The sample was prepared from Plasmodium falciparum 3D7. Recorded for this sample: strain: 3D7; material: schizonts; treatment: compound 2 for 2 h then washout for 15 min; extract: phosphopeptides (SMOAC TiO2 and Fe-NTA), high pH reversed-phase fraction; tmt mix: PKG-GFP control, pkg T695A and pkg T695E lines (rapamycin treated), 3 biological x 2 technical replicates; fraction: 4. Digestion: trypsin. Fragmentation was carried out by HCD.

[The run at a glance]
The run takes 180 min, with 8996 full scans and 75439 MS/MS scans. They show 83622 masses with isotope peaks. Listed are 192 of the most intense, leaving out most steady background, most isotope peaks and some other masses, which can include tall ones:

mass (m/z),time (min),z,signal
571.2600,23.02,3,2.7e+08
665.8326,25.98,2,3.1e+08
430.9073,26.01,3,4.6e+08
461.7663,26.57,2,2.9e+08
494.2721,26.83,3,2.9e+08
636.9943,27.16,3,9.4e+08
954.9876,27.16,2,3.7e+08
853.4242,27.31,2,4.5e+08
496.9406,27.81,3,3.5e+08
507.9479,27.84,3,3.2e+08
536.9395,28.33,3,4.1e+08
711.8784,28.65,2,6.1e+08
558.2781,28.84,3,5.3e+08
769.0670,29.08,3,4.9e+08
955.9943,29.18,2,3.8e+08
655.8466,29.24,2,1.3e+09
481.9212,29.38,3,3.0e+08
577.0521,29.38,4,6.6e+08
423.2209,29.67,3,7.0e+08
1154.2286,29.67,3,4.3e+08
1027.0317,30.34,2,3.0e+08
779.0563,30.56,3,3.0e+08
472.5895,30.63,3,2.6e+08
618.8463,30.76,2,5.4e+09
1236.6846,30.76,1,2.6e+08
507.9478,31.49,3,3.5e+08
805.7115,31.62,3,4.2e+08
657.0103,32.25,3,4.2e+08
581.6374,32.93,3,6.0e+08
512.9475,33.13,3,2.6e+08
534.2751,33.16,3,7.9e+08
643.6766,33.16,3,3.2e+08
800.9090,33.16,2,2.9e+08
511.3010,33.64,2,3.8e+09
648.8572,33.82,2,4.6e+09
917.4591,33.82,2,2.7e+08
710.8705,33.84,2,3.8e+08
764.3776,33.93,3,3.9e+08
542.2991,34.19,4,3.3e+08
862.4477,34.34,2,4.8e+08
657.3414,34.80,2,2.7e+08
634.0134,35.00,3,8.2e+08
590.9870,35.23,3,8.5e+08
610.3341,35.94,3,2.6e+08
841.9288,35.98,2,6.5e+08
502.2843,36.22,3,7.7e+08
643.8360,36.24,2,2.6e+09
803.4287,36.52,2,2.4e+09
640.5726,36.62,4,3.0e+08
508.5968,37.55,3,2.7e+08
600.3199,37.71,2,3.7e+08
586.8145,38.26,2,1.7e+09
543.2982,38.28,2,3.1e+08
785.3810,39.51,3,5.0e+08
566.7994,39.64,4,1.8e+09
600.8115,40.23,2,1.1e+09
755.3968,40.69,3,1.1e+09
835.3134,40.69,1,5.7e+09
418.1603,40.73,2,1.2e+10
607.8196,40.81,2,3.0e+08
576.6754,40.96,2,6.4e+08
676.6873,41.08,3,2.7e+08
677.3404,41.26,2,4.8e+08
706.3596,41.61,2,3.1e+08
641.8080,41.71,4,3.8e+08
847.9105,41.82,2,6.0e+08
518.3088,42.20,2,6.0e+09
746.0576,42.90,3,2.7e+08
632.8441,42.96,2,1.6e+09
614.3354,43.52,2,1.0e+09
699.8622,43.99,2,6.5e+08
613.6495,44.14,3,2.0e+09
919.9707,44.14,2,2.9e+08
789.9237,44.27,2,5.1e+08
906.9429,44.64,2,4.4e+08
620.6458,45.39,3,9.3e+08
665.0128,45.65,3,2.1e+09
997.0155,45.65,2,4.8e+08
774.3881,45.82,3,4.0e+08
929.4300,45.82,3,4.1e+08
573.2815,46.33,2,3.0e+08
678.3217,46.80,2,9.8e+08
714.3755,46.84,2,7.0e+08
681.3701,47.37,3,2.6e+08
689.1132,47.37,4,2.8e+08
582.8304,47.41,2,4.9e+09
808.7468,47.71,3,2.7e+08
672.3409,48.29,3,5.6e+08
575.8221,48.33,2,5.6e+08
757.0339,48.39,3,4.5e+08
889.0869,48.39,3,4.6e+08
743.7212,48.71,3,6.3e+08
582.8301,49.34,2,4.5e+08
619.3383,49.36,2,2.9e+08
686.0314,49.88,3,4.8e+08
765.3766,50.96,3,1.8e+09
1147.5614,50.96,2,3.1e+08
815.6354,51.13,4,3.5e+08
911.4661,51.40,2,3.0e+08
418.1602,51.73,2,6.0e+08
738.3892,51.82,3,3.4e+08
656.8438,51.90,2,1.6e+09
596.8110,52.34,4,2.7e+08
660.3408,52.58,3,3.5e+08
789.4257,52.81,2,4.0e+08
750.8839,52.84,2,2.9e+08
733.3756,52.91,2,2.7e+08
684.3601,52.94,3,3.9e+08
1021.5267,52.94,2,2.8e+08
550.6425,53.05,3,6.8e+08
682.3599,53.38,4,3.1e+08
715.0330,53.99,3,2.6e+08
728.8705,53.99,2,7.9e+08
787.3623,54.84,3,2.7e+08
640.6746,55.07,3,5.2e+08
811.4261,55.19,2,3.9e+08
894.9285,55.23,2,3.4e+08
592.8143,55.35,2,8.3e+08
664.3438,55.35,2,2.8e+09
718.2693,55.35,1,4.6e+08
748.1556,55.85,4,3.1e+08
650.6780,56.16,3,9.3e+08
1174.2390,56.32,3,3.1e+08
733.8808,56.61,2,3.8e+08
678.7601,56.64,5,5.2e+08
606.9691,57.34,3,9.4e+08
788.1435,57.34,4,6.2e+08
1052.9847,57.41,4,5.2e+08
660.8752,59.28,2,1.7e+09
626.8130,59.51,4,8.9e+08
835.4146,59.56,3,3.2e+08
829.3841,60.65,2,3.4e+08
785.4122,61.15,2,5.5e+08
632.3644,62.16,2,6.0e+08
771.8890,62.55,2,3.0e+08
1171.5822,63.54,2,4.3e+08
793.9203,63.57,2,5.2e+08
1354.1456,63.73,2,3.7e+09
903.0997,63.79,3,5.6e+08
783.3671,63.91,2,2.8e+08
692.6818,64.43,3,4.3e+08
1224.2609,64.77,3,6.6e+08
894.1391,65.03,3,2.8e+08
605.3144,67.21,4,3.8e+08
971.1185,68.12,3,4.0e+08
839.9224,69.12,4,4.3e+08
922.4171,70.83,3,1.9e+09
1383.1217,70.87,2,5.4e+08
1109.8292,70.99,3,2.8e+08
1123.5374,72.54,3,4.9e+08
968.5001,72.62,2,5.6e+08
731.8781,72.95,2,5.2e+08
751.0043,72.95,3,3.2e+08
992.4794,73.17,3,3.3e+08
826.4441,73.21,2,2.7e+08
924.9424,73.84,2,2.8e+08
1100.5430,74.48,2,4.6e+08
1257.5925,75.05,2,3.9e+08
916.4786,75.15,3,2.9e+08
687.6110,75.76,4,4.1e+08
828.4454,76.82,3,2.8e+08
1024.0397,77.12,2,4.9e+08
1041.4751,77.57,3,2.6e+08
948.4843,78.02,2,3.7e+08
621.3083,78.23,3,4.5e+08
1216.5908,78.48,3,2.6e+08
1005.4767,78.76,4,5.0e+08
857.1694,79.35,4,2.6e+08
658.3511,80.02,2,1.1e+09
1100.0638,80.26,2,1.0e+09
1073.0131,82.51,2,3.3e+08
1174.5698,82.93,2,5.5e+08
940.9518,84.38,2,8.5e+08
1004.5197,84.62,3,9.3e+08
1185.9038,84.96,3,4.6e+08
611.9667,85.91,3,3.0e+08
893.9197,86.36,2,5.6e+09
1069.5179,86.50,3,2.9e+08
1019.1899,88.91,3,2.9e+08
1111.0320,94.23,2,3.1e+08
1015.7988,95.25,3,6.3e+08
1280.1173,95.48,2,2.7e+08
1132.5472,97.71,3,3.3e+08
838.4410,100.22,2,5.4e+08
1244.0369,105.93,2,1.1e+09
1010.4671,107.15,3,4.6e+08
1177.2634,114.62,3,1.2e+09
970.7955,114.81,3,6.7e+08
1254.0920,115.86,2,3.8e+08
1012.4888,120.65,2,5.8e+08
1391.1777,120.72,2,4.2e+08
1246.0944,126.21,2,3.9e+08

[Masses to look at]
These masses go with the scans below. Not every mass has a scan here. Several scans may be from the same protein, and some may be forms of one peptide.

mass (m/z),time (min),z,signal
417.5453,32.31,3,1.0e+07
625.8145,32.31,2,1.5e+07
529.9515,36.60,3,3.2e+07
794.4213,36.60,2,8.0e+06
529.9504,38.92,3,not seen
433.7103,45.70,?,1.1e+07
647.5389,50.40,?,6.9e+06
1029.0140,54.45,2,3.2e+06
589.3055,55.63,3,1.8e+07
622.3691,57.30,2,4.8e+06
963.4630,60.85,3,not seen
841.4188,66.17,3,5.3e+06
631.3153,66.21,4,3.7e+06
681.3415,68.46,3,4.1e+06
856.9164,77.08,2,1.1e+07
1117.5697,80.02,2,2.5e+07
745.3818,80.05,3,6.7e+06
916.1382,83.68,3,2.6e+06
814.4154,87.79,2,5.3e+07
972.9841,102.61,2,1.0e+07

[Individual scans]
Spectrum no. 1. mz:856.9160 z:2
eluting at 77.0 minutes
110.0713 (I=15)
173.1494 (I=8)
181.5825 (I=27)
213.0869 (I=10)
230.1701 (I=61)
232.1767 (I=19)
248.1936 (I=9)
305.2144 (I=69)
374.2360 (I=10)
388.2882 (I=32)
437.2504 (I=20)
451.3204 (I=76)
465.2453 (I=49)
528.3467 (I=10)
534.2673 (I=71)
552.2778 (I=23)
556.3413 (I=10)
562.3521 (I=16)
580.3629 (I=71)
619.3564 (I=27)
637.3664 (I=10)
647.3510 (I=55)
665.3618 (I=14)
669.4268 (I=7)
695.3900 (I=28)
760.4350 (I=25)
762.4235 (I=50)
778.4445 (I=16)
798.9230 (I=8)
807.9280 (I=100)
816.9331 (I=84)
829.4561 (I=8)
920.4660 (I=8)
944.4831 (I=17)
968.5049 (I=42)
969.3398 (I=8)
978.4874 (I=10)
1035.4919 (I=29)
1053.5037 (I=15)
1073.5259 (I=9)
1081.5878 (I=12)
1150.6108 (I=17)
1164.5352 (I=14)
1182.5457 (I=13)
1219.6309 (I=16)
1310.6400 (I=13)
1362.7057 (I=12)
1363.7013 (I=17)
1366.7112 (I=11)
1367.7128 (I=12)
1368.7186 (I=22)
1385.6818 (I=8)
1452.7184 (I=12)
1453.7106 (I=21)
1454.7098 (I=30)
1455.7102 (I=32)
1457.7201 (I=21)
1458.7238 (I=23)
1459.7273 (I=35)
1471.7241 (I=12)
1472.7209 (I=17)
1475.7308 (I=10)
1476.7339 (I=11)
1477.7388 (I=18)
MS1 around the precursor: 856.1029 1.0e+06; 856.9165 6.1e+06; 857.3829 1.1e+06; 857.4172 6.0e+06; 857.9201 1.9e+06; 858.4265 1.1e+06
Match: [TMTpro]-C[Carbamidomethyl]S[Phospho]ILC[Carbamidomethyl]DEK[TMTpro] - secure, 99%
Source protein: Uncharacterized protein (PF3D7_1464500, Q8IKJ2)
Assigned peaks:
* 451.32 = y(1)
* 580.36 = y(2)
* 695.39 = y(3)
* 968.50 = y(5)
* 1081.59 = y(6)
* 465.25 = b(1)
* 562.35 = y(2)-H2O
* 1150.61 = y(7)-H3PO4
* 534.27 = b(2)-H3PO4
* 647.35 = b(3)-H3PO4
* 760.44 = b(4)-H3PO4
* 920.47 = b(5)-H3PO4
* 1035.49 = b(6)-H3PO4
* 1164.54 = b(7)-H3PO4
* 437.25 = a(1)
* 807.93 = precursor-H3PO4^2
* 305.21 = cleaved tag

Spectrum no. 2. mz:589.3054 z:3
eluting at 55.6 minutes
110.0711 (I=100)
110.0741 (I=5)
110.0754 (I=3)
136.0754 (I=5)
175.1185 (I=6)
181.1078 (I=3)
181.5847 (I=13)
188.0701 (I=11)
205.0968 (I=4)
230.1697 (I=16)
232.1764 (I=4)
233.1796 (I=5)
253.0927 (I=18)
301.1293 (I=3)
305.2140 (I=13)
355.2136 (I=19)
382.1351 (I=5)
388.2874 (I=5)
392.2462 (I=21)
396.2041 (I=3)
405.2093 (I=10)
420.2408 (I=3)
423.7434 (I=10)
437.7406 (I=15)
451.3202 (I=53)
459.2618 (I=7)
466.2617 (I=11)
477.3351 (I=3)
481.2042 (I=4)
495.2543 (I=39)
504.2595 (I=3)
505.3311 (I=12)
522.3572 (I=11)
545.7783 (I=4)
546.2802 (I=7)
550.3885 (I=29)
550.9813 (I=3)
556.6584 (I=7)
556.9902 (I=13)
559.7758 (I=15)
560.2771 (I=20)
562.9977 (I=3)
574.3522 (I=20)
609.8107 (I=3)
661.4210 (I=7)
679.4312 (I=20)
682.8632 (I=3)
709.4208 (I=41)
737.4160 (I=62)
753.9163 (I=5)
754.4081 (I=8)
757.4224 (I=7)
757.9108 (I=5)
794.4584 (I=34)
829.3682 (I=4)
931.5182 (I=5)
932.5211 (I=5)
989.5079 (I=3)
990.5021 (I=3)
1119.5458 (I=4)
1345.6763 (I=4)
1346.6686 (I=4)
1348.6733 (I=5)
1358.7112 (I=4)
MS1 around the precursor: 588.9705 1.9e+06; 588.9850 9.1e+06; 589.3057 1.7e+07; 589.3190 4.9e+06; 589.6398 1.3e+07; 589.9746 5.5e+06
Match: [TMTpro]-SLS[Phospho]YHDEVK[TMTpro] - secure, 99%
Source protein: Uncharacterized protein (PF3D7_1464500, Q8IKJ2)
Assigned peaks:
* 451.32 = y(1)
* 550.39 = y(2)
* 679.43 = y(3)
* 794.46 = y(4)
* 931.52 = y(5)
* 466.26 = y(5)^2
* 392.25 = b(1)
* 505.33 = b(2)
* 661.42 = y(3)-H2O
* 574.35 = b(3)-H3PO4
* 737.42 = b(4)-H3PO4
* 437.74 = b(5)-H3PO4^2
* 989.51 = b(6)-H3PO4
* 495.25 = b(6)-H3PO4^2
* 559.78 = b(7)-H3PO4^2
* 477.34 = a(2)
* 253.09 = int HD
* 301.13 = int YH
* 382.14 = int HDE
* 481.20 = int HDEV
* 110.07 = imm. H
* 136.08 = imm. Y
* 305.21 = cleaved tag
* 560.28 = b(7)-H3PO4^2 13C
* 932.52 = y(5) 13C

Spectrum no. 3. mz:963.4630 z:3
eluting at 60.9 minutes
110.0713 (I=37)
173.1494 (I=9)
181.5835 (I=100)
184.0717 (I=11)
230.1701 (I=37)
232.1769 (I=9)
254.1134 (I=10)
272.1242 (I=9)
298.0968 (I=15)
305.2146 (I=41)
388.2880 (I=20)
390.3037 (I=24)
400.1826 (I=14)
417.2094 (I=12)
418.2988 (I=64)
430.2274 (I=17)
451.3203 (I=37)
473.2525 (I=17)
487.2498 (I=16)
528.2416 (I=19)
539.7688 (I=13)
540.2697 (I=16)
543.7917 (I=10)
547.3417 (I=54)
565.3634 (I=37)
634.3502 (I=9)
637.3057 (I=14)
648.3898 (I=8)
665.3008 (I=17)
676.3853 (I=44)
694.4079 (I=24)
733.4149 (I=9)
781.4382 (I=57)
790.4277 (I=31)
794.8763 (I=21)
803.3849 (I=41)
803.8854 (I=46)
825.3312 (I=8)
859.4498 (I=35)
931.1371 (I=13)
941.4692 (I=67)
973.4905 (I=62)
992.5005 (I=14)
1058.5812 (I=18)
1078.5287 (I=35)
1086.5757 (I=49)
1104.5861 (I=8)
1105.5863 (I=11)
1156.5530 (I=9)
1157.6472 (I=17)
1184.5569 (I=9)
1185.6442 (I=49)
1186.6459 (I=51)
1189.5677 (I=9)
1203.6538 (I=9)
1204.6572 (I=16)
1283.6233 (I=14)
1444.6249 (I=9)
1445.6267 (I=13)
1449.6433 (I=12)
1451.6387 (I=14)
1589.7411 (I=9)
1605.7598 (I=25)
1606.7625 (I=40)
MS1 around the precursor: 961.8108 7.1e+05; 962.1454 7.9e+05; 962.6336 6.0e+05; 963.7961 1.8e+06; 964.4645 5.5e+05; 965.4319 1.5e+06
Match: [TMTpro]-LEENS[Phospho]NLVPSSQQHC[Carbamidomethyl]SENK[TMTpro] - secure, 99%
Source protein: Uncharacterized protein (PF3D7_1464500, Q8IKJ2)
Assigned peaks:
* 451.32 = y(1)
* 565.36 = y(2)
* 694.41 = y(3)
* 781.44 = y(4)
* 941.47 = y(5)
* 1078.53 = y(6)
* 539.77 = y(6)^2
* 1605.76 = y(11)
* 803.38 = y(11)^2
* 418.30 = b(1)
* 547.34 = b(2)
* 676.39 = b(3)
* 790.43 = b(4)
* 1184.56 = b(7)
* 1283.62 = b(8)
* 1189.57 = y(7)-NH3
* 794.88 = y(11)-NH3^2
* 859.45 = b(5)-H3PO4
* 973.49 = b(6)-H3PO4
* 1086.58 = b(7)-H3PO4
* 1185.64 = b(8)-H3PO4
* 390.30 = a(1)
* 648.39 = a(3)
* 1156.55 = a(7)
* 254.11 = int PSS-H2O
* 272.12 = int PSS
* 298.10 = int HC[Carbamidomethyl]
* 400.18 = int PSSQ
* 528.24 = int PSSQQ
* 665.30 = int PSSQQH
* 110.07 = imm. H
* 305.21 = cleaved tag
* 540.27 = y(6)^2 13C
* 803.89 = y(11)^2 13C
* 1186.65 = b(8)-H3PO4 13C
* 1606.76 = y(11) 13C

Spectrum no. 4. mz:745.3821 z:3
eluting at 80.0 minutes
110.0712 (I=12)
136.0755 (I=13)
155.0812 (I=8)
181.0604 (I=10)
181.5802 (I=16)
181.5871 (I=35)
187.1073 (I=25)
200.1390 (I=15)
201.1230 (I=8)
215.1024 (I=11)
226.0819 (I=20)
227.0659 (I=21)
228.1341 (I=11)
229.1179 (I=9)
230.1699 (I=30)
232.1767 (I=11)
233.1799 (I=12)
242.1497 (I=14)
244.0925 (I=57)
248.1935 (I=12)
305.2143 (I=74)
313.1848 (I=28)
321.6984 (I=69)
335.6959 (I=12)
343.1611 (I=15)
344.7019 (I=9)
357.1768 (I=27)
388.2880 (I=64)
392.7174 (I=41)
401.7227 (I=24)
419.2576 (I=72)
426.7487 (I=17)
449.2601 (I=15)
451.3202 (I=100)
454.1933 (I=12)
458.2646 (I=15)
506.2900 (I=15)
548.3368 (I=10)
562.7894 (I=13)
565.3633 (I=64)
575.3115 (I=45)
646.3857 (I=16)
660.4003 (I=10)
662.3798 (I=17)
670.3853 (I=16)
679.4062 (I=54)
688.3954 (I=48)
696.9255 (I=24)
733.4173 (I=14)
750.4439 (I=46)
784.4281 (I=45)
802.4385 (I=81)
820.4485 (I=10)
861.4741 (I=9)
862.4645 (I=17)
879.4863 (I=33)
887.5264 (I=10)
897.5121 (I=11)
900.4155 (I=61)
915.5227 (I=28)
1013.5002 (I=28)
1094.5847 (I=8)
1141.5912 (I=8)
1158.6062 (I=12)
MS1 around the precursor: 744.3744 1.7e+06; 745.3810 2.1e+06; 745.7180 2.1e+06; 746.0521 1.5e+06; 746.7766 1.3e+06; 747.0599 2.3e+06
Match: [TMTpro]-NSS[Phospho]LNIQDVEANNK[TMTpro] - secure, 98%
Source protein: Uncharacterized protein (PF3D7_1464500, Q8IKJ2)
Assigned peaks:
* 451.32 = y(1)
* 565.36 = y(2)
* 679.41 = y(3)
* 750.44 = y(4)
* 879.49 = y(5)
* 419.26 = b(1)
* 506.29 = b(2)
* 900.42 = b(5)
* 1013.50 = b(6)
* 548.34 = y(2)-NH3
* 662.38 = y(3)-NH3
* 733.42 = y(4)-NH3
* 861.47 = y(5)-H2O
* 862.46 = y(5)-NH3
* 575.31 = b(3)-H3PO4
* 688.40 = b(4)-H3PO4
* 802.44 = b(5)-H3PO4
* 915.52 = b(6)-H3PO4
* 1158.61 = b(8)-H3PO4
* 187.11 = int DV-CO
* 200.14 = int LN-CO
* 201.12 = int VE-CO
* 215.10 = int DV
* 228.13 = int LN
* 229.12 = int VE
* 242.15 = int IQ
* 244.09 = int QD
* 343.16 = int QDV
* 357.18 = int IQD
* 305.21 = cleaved tag

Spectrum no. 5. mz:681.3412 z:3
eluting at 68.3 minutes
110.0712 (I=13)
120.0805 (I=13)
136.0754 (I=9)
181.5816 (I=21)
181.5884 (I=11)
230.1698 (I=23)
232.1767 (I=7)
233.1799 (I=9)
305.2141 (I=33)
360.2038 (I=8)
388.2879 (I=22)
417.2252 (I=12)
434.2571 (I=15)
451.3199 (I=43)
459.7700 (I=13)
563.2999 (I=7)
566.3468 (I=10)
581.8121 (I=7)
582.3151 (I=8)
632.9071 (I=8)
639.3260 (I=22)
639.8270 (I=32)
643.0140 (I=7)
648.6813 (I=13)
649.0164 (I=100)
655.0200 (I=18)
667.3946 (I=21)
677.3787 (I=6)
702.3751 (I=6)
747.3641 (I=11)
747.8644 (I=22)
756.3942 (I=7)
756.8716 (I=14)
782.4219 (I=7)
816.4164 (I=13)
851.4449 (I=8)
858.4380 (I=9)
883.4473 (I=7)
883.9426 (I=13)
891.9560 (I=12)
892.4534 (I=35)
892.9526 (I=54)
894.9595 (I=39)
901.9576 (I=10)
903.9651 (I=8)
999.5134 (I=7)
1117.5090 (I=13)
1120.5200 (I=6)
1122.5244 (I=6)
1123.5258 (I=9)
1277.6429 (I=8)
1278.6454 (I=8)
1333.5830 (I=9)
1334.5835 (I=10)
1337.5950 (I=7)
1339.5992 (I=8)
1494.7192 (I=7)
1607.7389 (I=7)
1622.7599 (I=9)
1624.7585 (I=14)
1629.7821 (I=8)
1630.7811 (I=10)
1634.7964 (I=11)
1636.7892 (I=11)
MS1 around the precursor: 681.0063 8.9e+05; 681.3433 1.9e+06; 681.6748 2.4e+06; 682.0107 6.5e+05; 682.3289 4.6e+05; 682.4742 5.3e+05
Match: [TMTpro]-EERNIFS[Phospho]DTDK[TMTpro] - secure, 99%
Source protein: Uncharacterized protein (PF3D7_1464500, Q8IKJ2)
Assigned peaks:
* 451.32 = y(1)
* 566.35 = y(2)
* 667.39 = y(3)
* 782.42 = y(4)
* 434.26 = b(1)
* 563.30 = b(2)
* 360.20 = b(3)^2
* 417.23 = b(4)^2
* 851.44 = y(5)-H3PO4
* 702.38 = b(3)-NH3
* 816.42 = b(4)-NH3
* 581.81 = b(7)-H3PO4^2
* 1277.64 = b(8)-H3PO4
* 639.33 = b(8)-H3PO4^2
* 747.36 = b(10)-H3PO4^2
* 648.68 = precursor-H3PO4^3
* 120.08 = imm. F
* 305.21 = cleaved tag
* 582.32 = b(7)-H3PO4^2 13C
* 639.83 = b(8)-H3PO4^2 13C
* 1278.65 = b(8)-H3PO4 13C

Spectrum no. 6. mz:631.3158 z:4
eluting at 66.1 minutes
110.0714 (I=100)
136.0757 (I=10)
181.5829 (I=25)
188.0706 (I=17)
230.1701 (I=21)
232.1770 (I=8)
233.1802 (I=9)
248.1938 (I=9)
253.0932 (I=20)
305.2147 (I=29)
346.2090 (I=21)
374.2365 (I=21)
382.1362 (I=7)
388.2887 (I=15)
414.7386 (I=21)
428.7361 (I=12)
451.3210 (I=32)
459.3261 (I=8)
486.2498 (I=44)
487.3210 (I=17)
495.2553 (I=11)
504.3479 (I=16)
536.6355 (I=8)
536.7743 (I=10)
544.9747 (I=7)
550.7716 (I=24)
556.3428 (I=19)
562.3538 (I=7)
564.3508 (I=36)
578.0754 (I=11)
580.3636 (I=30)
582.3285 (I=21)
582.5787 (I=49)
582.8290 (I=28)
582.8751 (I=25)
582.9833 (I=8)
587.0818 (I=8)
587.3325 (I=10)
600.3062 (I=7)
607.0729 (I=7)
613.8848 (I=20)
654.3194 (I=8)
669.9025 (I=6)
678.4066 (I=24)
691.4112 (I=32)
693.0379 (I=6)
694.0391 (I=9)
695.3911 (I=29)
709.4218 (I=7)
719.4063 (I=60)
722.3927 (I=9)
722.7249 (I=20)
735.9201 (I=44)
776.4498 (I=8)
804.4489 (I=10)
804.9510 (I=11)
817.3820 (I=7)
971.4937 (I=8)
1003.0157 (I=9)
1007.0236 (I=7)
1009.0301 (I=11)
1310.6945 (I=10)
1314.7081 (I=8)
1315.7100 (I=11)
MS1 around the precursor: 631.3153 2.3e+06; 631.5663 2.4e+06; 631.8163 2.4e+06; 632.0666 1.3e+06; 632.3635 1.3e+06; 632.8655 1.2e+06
Match: [TMTpro]-S[Phospho]LS[Phospho]YHDEVK[TMTpro]DEK[TMTpro] - probable, 95%
Source protein: Uncharacterized protein (PF3D7_1464500, Q8IKJ2)
Assigned peaks:
* 451.32 = y(1)
* 580.36 = y(2)
* 695.39 = y(3)
* 564.35 = y(4)^2
* 613.88 = y(5)^2
* 678.41 = y(6)^2
* 735.92 = y(7)^2
* 804.45 = y(8)^2
* 536.64 = y(8)^3
* 562.35 = y(2)-H2O
* 487.32 = b(2)-H3PO4
* 654.32 = b(3)-H3PO4
* 817.38 = b(4)-H3PO4
* 382.14 = int HDE
* 776.45 = int DEVK[TMTpro]
* 110.07 = imm. H
* 136.08 = imm. Y
* 305.21 = cleaved tag
* 804.95 = y(8)^2 13C

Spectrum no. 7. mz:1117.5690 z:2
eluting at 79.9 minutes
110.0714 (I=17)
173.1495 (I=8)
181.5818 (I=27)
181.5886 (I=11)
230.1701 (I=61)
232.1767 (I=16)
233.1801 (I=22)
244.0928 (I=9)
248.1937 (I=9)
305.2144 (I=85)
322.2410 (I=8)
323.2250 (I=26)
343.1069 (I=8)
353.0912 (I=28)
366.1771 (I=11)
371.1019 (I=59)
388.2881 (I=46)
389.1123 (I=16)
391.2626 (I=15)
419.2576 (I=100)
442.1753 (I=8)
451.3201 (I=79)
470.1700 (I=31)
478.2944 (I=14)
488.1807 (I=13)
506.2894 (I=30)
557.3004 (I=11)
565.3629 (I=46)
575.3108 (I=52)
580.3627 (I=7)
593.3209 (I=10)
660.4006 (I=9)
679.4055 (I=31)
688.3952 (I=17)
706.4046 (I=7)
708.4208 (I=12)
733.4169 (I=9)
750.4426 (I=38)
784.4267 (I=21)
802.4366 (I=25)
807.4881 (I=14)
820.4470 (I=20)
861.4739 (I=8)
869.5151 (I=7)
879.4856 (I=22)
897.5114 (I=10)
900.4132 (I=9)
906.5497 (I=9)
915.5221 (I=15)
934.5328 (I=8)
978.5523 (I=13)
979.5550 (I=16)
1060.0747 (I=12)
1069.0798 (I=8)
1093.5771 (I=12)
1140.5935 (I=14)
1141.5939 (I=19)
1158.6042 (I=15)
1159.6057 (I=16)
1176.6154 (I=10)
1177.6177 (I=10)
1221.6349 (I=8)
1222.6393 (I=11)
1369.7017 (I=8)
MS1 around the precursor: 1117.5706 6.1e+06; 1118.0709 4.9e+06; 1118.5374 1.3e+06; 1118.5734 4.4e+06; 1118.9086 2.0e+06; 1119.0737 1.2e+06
Same neutral mass as scan 4, in a different charge state and at about the same time. Recurring here: that scan's b(1), b(2), b(5), y(1), y(2), y(3), y(4) and y(5).
Match: [TMTpro]-NSS[Phospho]LNIQDVEANNK[TMTpro] - secure, 99%
Source protein: Uncharacterized protein (PF3D7_1464500, Q8IKJ2)
Assigned peaks:
* 451.32 = y(1)
* 565.36 = y(2)
* 679.41 = y(3)
* 750.44 = y(4)
* 879.49 = y(5)
* 978.55 = y(6)
* 1093.58 = y(7)
* 1221.63 = y(8)
* 419.26 = b(1)
* 506.29 = b(2)
* 900.41 = b(5)
* 733.42 = y(4)-NH3
* 861.47 = y(5)-H2O
* 575.31 = b(3)-H3PO4
* 688.40 = b(4)-H3PO4
* 802.44 = b(5)-H3PO4
* 915.52 = b(6)-H3PO4
* 1158.60 = b(8)-H3PO4
* 391.26 = a(1)
* 478.29 = a(2)
* 244.09 = int QD
* 305.21 = cleaved tag
* 1159.61 = b(8)-H3PO4 13C
* 1222.64 = y(8) 13C

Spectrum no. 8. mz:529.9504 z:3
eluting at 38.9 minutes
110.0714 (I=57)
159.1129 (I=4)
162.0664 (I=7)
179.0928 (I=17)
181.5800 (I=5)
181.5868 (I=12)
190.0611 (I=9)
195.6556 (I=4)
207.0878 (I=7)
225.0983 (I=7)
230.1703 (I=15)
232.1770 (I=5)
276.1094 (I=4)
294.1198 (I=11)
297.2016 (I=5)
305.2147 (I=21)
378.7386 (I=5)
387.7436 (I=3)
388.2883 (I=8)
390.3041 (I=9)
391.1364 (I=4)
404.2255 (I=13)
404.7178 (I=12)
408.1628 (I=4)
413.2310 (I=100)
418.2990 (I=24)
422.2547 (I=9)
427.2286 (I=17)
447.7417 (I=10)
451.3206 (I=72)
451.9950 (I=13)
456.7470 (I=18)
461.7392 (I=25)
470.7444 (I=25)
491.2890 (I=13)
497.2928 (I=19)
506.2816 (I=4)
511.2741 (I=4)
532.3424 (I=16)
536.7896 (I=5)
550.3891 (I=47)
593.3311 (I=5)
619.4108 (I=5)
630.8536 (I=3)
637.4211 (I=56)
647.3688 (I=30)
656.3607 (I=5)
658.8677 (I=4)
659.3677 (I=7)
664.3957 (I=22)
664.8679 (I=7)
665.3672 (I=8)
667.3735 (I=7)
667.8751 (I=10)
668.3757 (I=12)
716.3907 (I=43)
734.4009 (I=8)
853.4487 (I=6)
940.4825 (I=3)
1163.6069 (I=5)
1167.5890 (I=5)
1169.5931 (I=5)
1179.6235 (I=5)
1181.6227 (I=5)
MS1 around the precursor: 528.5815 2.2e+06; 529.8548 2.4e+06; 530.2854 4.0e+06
Match: [TMTpro]-INDS[Phospho]HSVK[TMTpro] - secure, 98%
Source protein: Uncharacterized protein (PF3D7_1464500, Q8IKJ2)
Assigned peaks:
* 451.32 = y(1)
* 550.39 = y(2)
* 637.42 = y(3)
* 387.74 = y(4)^2
* 418.30 = b(1)
* 532.34 = b(2)
* 647.37 = b(3)
* 619.41 = y(3)-H2O
* 378.74 = y(4)-H2O^2
* 422.25 = y(5)-H3PO4^2
* 536.79 = y(7)-H3PO4^2
* 716.39 = b(4)-H3PO4
* 853.45 = b(5)-H3PO4
* 427.23 = b(5)-H3PO4^2
* 940.48 = b(6)-H3PO4
* 470.74 = b(6)-H3PO4^2
* 390.30 = a(1)
* 497.29 = precursor-H3PO4^3
* 207.09 = int HS-H2O
* 225.10 = int HS
* 110.07 = imm. H
* 305.21 = cleaved tag

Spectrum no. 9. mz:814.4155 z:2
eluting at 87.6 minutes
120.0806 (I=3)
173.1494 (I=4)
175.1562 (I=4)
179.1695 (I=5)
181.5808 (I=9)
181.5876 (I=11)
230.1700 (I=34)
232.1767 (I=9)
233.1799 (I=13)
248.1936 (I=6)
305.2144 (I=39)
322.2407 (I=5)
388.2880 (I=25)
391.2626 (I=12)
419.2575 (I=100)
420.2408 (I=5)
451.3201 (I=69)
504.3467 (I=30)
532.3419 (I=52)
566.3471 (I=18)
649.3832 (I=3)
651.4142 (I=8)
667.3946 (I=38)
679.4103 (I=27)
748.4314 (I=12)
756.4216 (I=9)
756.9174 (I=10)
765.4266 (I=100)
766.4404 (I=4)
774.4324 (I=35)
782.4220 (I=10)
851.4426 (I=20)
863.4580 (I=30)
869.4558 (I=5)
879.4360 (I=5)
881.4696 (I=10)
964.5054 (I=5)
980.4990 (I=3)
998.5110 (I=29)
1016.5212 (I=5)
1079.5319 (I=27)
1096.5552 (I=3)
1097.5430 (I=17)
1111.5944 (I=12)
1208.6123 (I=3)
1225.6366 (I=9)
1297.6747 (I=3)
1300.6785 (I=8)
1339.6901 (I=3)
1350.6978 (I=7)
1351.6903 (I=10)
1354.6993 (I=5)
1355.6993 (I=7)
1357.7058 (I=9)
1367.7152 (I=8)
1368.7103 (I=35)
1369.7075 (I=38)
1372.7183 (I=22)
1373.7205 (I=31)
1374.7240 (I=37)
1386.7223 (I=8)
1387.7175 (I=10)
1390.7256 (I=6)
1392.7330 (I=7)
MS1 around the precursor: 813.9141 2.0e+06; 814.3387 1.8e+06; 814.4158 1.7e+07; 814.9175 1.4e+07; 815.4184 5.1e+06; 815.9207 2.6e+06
Against scan 5, the neutral mass is about 414.19 Da lighter. The peaks in common include scan 5's y(1), y(2), y(3) and y(4).
Match: [TMTpro]-NIFS[Phospho]DTDK[TMTpro] - secure, 98%
Source protein: Uncharacterized protein (PF3D7_1464500, Q8IKJ2)
Assigned peaks:
* 451.32 = y(1)
* 566.35 = y(2)
* 667.39 = y(3)
* 782.42 = y(4)
* 419.26 = b(1)
* 532.34 = b(2)
* 679.41 = b(3)
* 649.38 = y(3)-H2O
* 851.44 = y(5)-H3PO4
* 998.51 = y(6)-H3PO4
* 1111.59 = y(7)-H3PO4
* 748.43 = b(4)-H3PO4
* 863.46 = b(5)-H3PO4
* 964.51 = b(6)-H3PO4
* 1079.53 = b(7)-H3PO4
* 391.26 = a(1)
* 504.35 = a(2)
* 651.41 = a(3)
* 765.43 = precursor-H3PO4^2
* 120.08 = imm. F
* 305.21 = cleaved tag

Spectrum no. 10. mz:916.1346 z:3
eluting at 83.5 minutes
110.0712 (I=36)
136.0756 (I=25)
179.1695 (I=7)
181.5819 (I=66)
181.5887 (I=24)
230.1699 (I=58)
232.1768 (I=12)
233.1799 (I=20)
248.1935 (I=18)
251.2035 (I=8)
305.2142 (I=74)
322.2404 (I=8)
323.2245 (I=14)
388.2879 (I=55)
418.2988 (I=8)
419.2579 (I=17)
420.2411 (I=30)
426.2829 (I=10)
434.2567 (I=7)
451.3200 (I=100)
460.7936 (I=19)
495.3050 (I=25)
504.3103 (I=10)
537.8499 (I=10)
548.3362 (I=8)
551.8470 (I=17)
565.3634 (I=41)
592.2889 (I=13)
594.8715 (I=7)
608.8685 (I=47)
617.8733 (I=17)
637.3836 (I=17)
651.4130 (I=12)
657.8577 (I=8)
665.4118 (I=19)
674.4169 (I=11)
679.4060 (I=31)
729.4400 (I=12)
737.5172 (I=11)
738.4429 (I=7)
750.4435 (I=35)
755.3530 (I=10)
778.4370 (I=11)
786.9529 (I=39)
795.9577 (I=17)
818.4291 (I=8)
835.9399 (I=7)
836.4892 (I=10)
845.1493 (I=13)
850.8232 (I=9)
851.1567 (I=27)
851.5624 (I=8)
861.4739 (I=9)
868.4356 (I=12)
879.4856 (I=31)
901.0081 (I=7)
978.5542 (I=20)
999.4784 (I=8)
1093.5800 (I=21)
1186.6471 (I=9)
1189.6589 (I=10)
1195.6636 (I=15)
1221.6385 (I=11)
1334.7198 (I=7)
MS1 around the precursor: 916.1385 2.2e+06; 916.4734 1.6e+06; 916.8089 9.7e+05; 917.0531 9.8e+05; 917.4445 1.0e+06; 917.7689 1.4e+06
Compared with scan 4, the neutral mass is about 512.26 Da heavier. The peaks in common include scan 4's y(1), y(2), y(3), y(4) and y(5).
Match: [TMTpro]-K[TMTpro]NS[Phospho]S[Phospho]LNIQDVEANNK[TMTpro] - secure, 99%
Source protein: Uncharacterized protein (PF3D7_1464500, Q8IKJ2)
Assigned peaks:
* 451.32 = y(1)
* 565.36 = y(2)
* 679.41 = y(3)
* 750.44 = y(4)
* 879.49 = y(5)
* 978.55 = y(6)
* 1093.58 = y(7)
* 1221.64 = y(8)
* 1334.72 = y(9)
* 737.52 = b(1)
* 851.56 = b(2)
* 426.28 = b(2)^2
* 548.34 = y(2)-NH3
* 861.47 = y(5)-H2O
* 460.79 = b(3)-H3PO4^2
* 657.86 = b(6)-H3PO4^2
* 835.94 = b(9)-H3PO4^2
* 305.21 = cleaved tag

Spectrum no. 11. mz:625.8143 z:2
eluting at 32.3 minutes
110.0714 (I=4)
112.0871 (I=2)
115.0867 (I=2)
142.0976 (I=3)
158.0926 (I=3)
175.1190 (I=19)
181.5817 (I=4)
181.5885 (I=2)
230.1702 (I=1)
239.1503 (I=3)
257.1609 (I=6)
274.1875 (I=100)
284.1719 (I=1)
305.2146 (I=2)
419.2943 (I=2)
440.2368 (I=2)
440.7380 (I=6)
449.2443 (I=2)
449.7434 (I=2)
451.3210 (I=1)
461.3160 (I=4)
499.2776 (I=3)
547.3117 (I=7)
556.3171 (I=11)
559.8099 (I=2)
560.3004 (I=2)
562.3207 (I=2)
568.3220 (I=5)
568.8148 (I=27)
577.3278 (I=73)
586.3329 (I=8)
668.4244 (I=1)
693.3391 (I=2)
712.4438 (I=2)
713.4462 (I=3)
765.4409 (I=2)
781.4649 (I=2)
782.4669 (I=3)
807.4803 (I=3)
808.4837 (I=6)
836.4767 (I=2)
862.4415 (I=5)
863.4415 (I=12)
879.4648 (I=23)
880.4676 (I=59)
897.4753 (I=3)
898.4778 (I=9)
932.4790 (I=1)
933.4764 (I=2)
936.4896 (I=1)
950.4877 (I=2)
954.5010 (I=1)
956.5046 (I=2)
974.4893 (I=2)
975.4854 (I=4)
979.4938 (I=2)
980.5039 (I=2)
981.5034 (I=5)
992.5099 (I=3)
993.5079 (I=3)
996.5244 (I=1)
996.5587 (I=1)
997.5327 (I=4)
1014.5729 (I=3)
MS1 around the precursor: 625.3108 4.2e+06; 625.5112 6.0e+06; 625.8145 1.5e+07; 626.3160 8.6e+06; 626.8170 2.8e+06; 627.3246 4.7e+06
Match: [TMTpro]-RS[Phospho]FSDVR - uncertain, 50%; or [TMTpro]-RSFS[Phospho]DVR - uncertain, 40%
Same sequence; the site is what is uncertain.
Source protein: Uncharacterized protein (PF3D7_1464500, Q8IKJ2)
Assigned peaks, assuming the first:
* 175.12 = y(1)
* 274.19 = y(2)
* 461.32 = b(1)
* 158.09 = y(1)-NH3
* 257.16 = y(2)-NH3
* 879.46 = b(5)-H3PO4
* 440.24 = b(5)-H3PO4^2
* 112.09 = imm. R-NH3
* 305.21 = cleaved tag

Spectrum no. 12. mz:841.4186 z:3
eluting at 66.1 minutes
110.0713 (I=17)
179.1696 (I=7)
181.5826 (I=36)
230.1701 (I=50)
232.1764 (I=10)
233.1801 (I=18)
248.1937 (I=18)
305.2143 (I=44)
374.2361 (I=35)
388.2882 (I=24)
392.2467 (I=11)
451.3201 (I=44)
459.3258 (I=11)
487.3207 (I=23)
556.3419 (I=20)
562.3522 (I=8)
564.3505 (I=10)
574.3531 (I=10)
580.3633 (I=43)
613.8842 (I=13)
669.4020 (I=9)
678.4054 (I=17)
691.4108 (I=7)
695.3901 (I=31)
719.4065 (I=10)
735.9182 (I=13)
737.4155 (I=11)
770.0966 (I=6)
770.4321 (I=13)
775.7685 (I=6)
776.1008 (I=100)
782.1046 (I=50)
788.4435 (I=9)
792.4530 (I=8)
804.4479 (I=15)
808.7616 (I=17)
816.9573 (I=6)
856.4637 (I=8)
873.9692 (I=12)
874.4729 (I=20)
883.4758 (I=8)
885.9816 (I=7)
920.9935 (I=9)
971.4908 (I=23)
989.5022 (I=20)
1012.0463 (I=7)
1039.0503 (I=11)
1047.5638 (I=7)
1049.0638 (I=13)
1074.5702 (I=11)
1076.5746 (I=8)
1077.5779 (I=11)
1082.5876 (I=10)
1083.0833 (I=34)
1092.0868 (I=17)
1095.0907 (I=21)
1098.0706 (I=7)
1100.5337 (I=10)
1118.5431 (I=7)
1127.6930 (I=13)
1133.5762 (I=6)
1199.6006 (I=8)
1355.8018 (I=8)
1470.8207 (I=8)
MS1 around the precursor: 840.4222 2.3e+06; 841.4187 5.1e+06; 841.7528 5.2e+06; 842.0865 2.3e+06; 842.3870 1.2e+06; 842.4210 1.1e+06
The same neutral mass as scan 6, in a different charge state and at about the same time. A modification may sit on another residue here, which would move the fragments between the two sites. Recurring here: that scan's y(1), y(2), y(3), y(4)^2, y(5)^2, y(6)^2, y(7)^2 and y(8)^2.
Match: [TMTpro]-S[Phospho]LSY[Phospho]HDEVK[TMTpro]DEK[TMTpro] - uncertain, 60%; or [TMTpro]-SLS[Phospho]Y[Phospho]HDEVK[TMTpro]DEK[TMTpro] - outside chance, 25%; or [TMTpro]-S[Phospho]LS[Phospho]YHDEVK[TMTpro]DEK[TMTpro] - outside chance, 15%
Same sequence; the site is what is uncertain.
Source protein: Uncharacterized protein (PF3D7_1464500, Q8IKJ2)
Assigned peaks, assuming the first:
* 451.32 = y(1)
* 580.36 = y(2)
* 695.39 = y(3)
* 1127.69 = y(4)
* 564.35 = y(4)^2
* 613.88 = y(5)^2
* 1355.80 = y(6)
* 678.41 = y(6)^2
* 1470.82 = y(7)
* 735.92 = y(7)^2
* 804.45 = y(8)^2
* 562.35 = y(2)-H2O
* 669.40 = y(6)-H2O^2
* 487.32 = b(2)-H3PO4
* 574.35 = b(3)-H3PO4
* 808.76 = precursor-H3PO4^3
* 110.07 = imm. H
* 305.21 = cleaved tag

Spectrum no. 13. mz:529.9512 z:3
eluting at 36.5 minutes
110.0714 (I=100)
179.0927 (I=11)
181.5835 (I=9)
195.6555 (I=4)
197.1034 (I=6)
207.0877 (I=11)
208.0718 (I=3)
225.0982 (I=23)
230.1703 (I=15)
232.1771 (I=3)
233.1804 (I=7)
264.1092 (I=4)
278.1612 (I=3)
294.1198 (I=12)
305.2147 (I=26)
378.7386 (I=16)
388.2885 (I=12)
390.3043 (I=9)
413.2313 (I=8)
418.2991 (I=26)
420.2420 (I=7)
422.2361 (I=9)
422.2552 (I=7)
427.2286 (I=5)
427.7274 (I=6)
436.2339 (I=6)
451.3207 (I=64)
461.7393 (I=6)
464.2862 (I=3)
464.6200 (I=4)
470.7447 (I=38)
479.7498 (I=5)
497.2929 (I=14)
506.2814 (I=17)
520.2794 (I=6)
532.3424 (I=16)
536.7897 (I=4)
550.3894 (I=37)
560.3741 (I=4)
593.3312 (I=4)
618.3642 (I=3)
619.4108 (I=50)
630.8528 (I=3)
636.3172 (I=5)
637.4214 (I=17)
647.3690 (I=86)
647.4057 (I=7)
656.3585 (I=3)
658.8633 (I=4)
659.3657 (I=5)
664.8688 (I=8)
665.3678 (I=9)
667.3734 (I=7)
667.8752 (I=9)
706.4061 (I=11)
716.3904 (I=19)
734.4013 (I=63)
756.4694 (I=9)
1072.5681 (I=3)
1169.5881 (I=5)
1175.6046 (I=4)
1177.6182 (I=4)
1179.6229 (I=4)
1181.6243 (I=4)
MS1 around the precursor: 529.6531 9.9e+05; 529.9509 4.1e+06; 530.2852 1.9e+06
Same precursor as scan 8, but 2 min earlier. A modification may sit on another residue here, which would move the fragments between the two sites. Shared peaks include scan 8's b(1), b(2), b(3), y(1) and y(2).
Match: [TMTpro]-INDSHS[Phospho]VK[TMTpro] - secure, 99%
Source protein: Uncharacterized protein (PF3D7_1464500, Q8IKJ2)
Assigned peaks:
* 451.32 = y(1)
* 550.39 = y(2)
* 427.73 = y(4)^2
* 418.30 = b(1)
* 532.34 = b(2)
* 647.37 = b(3)
* 734.40 = b(4)
* 436.23 = b(5)^2
* 619.41 = y(3)-H3PO4
* 756.47 = y(4)-H3PO4
* 378.74 = y(4)-H3PO4^2
* 422.26 = y(5)-H3PO4^2
* 1072.57 = y(7)-H3PO4
* 536.79 = y(7)-H3PO4^2
* 716.39 = b(4)-H2O
* 427.23 = b(5)-H2O^2
* 470.74 = b(6)-H3PO4^2
* 520.28 = b(7)-H3PO4^2
* 390.30 = a(1)
* 706.41 = a(4)
* 497.29 = precursor-H3PO4^3
* 197.10 = int SH-CO
* 207.09 = int SH-H2O
* 225.10 = int SH
* 110.07 = imm. H
* 305.21 = cleaved tag

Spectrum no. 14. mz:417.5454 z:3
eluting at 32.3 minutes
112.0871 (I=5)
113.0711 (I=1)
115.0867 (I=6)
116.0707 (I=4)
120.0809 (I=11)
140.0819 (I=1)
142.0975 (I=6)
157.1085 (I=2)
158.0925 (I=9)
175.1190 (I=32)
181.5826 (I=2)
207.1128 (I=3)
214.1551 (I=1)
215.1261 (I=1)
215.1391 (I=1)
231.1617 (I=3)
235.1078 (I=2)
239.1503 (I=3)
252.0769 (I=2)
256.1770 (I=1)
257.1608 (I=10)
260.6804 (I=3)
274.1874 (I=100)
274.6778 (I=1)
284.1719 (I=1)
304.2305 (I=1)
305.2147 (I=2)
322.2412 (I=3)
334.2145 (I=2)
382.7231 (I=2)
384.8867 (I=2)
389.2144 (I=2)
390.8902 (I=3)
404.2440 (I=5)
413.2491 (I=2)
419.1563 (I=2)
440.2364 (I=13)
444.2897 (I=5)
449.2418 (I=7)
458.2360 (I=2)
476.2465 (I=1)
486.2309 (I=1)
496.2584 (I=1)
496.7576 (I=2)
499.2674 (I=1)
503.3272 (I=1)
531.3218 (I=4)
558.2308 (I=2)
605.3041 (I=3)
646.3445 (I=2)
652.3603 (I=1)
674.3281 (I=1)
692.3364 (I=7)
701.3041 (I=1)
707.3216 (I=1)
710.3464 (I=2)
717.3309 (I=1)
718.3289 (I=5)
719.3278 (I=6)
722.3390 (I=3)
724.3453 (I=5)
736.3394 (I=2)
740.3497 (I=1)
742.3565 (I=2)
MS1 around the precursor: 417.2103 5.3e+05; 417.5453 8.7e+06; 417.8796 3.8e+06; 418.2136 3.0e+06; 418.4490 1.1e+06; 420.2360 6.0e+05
Match: [TMTpro]-RSFS[Phospho]DVR - probable, 90%; or [TMTpro]-RS[Phospho]FSDVR - outside chance, 5%
Same sequence; the site is what is uncertain.
Source protein: Uncharacterized protein (PF3D7_1464500, Q8IKJ2)
Assigned peaks, assuming the first:
* 175.12 = y(1)
* 274.19 = y(2)
* 389.21 = y(3)
* 231.16 = b(1)^2
* 274.68 = b(2)^2
* 157.11 = y(1)-H2O
* 158.09 = y(1)-NH3
* 256.18 = y(2)-H2O
* 257.16 = y(2)-NH3
* 458.24 = y(4)-H3PO4
* 605.30 = y(5)-H3PO4
* 692.34 = y(6)-H3PO4
* 531.32 = b(2)-NH3
* 382.72 = b(4)-H3PO4^2
* 440.24 = b(5)-H3PO4^2
* 384.89 = precursor-H3PO4^3
* 207.11 = int SF-CO
* 235.11 = int SF
* 112.09 = imm. R-NH3
* 120.08 = imm. F
* 305.21 = cleaved tag

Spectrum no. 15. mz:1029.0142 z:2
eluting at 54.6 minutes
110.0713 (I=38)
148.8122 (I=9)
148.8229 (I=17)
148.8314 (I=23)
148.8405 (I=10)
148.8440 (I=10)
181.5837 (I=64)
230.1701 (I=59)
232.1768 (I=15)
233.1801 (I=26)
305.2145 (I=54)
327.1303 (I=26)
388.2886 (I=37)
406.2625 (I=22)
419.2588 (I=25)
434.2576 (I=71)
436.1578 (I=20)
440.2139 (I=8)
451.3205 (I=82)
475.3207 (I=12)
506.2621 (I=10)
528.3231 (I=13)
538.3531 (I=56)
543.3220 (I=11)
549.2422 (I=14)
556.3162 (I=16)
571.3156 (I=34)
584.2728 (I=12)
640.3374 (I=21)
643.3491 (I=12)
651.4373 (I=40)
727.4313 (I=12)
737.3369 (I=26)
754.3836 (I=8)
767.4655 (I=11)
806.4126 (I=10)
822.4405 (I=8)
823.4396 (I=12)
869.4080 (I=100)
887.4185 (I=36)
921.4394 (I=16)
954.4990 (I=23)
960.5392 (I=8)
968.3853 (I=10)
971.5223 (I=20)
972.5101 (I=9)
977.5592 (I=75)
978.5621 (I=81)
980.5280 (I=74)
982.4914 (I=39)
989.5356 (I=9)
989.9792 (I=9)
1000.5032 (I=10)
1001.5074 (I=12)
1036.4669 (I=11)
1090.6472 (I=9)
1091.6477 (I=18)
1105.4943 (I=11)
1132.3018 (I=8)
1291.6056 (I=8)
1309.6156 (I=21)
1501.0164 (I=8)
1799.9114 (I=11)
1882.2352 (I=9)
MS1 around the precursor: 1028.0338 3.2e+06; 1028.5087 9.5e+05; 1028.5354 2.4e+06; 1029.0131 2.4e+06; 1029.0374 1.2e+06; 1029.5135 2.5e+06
Match: [TMTpro]-EHS[Phospho]NDIPNDISK[TMTpro] - secure, 99%
Source protein: Uncharacterized protein (PF3D7_1464500, Q8IKJ2)
Assigned peaks:
* 451.32 = y(1)
* 538.35 = y(2)
* 651.44 = y(3)
* 977.56 = y(6)
* 1090.65 = y(7)
* 434.26 = b(1)
* 571.32 = b(2)
* 960.54 = y(6)-NH3
* 640.34 = b(3)-H3PO4
* 754.38 = b(4)-H3PO4
* 869.41 = b(5)-H3PO4
* 982.49 = b(6)-H3PO4
* 406.26 = a(1)
* 543.32 = a(2)
* 327.13 = int PND
* 440.21 = int NDIP
* 110.07 = imm. H
* 305.21 = cleaved tag
* 978.56 = y(6) 13C

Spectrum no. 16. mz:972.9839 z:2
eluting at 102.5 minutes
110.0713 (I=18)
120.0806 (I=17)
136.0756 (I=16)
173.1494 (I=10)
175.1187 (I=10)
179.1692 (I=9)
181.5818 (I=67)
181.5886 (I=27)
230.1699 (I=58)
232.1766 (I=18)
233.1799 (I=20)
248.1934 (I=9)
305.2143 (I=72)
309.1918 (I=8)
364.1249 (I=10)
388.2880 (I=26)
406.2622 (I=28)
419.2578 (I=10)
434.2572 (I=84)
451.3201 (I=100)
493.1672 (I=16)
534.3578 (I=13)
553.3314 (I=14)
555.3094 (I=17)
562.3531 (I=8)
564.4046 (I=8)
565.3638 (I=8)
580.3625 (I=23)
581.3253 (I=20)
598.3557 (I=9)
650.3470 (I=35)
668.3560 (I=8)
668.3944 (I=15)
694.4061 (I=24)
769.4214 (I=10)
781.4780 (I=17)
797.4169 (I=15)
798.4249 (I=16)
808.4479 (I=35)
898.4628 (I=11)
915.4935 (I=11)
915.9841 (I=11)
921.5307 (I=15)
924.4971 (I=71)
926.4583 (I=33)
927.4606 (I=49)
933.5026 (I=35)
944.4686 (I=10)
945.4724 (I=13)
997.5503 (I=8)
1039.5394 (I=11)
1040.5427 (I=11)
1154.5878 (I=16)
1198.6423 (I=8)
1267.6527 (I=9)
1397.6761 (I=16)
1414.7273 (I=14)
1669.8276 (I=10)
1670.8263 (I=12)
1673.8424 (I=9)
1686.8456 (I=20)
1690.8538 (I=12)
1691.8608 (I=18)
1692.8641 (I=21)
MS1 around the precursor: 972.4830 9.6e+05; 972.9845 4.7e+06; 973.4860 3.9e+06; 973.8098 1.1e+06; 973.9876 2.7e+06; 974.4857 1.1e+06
Match: [TMTpro]-EFS[Phospho]FEINNEK[TMTpro] - secure, 99%
Source protein: Uncharacterized protein (PF3D7_1464500, Q8IKJ2)
Assigned peaks:
* 451.32 = y(1)
* 580.36 = y(2)
* 694.41 = y(3)
* 808.45 = y(4)
* 921.53 = y(5)
* 434.26 = b(1)
* 581.33 = b(2)
* 562.35 = y(2)-H2O
* 650.35 = b(3)-H3PO4
* 797.42 = b(4)-H3PO4
* 926.46 = b(5)-H3PO4
* 1039.54 = b(6)-H3PO4
* 406.26 = a(1)
* 553.33 = a(2)
* 120.08 = imm. F
* 305.21 = cleaved tag
* 1040.54 = b(6)-H3PO4 13C

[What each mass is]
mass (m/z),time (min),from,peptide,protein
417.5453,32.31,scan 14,[TMTpro]-RSFS[Phospho]DVR (site uncertain),Uncharacterized protein (Q8IKJ2)
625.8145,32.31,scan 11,[TMTpro]-RS[Phospho]FSDVR (site uncertain),Uncharacterized protein (Q8IKJ2)
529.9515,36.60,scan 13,[TMTpro]-INDSHS[Phospho]VK[TMTpro],Uncharacterized protein (Q8IKJ2)
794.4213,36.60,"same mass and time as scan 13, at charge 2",[TMTpro]-INDSHS[Phospho]VK[TMTpro],Uncharacterized protein (Q8IKJ2)
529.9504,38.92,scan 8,[TMTpro]-INDS[Phospho]HSVK[TMTpro],Uncharacterized protein (Q8IKJ2)
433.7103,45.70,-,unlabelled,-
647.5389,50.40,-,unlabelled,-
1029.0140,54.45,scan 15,[TMTpro]-EHS[Phospho]NDIPNDISK[TMTpro],Uncharacterized protein (Q8IKJ2)
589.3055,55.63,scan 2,[TMTpro]-SLS[Phospho]YHDEVK[TMTpro],Uncharacterized protein (Q8IKJ2)
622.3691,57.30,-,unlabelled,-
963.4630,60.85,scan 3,[TMTpro]-LEENS[Phospho]NLVPSSQQHC[Carbamidomethyl]SENK[TMTpro],Uncharacterized protein (Q8IKJ2)
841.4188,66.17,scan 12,[TMTpro]-S[Phospho]LSY[Phospho]HDEVK[TMTpro]DEK[TMTpro] (site uncertain),Uncharacterized protein (Q8IKJ2)
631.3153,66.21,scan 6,[TMTpro]-S[Phospho]LS[Phospho]YHDEVK[TMTpro]DEK[TMTpro],Uncharacterized protein (Q8IKJ2)
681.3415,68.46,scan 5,[TMTpro]-EERNIFS[Phospho]DTDK[TMTpro],Uncharacterized protein (Q8IKJ2)
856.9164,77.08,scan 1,[TMTpro]-C[Carbamidomethyl]S[Phospho]ILC[Carbamidomethyl]DEK[TMTpro],Uncharacterized protein (Q8IKJ2)
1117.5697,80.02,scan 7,[TMTpro]-NSS[Phospho]LNIQDVEANNK[TMTpro],Uncharacterized protein (Q8IKJ2)
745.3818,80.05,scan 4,[TMTpro]-NSS[Phospho]LNIQDVEANNK[TMTpro],Uncharacterized protein (Q8IKJ2)
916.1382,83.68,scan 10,[TMTpro]-K[TMTpro]NS[Phospho]S[Phospho]LNIQDVEANNK[TMTpro],Uncharacterized protein (Q8IKJ2)
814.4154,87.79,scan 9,[TMTpro]-NIFS[Phospho]DTDK[TMTpro],Uncharacterized protein (Q8IKJ2)
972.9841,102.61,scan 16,[TMTpro]-EFS[Phospho]FEINNEK[TMTpro],Uncharacterized protein (Q8IKJ2)

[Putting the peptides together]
- Scans 1, 2, 3, 4, 5, 6, 7, 8, 9, 10, 11, 12, 13, 14, 15 and 16: 12 peptides of Uncharacterized protein (PF3D7_1464500, Q8IKJ2). These scans cover residues 1409-1420, 1436-1454, 1475-1481, 1491-1501, 1535-1542, 1610-1619, 1989-2003, 2008-2015 and 2035-2046 of its 3251 residues.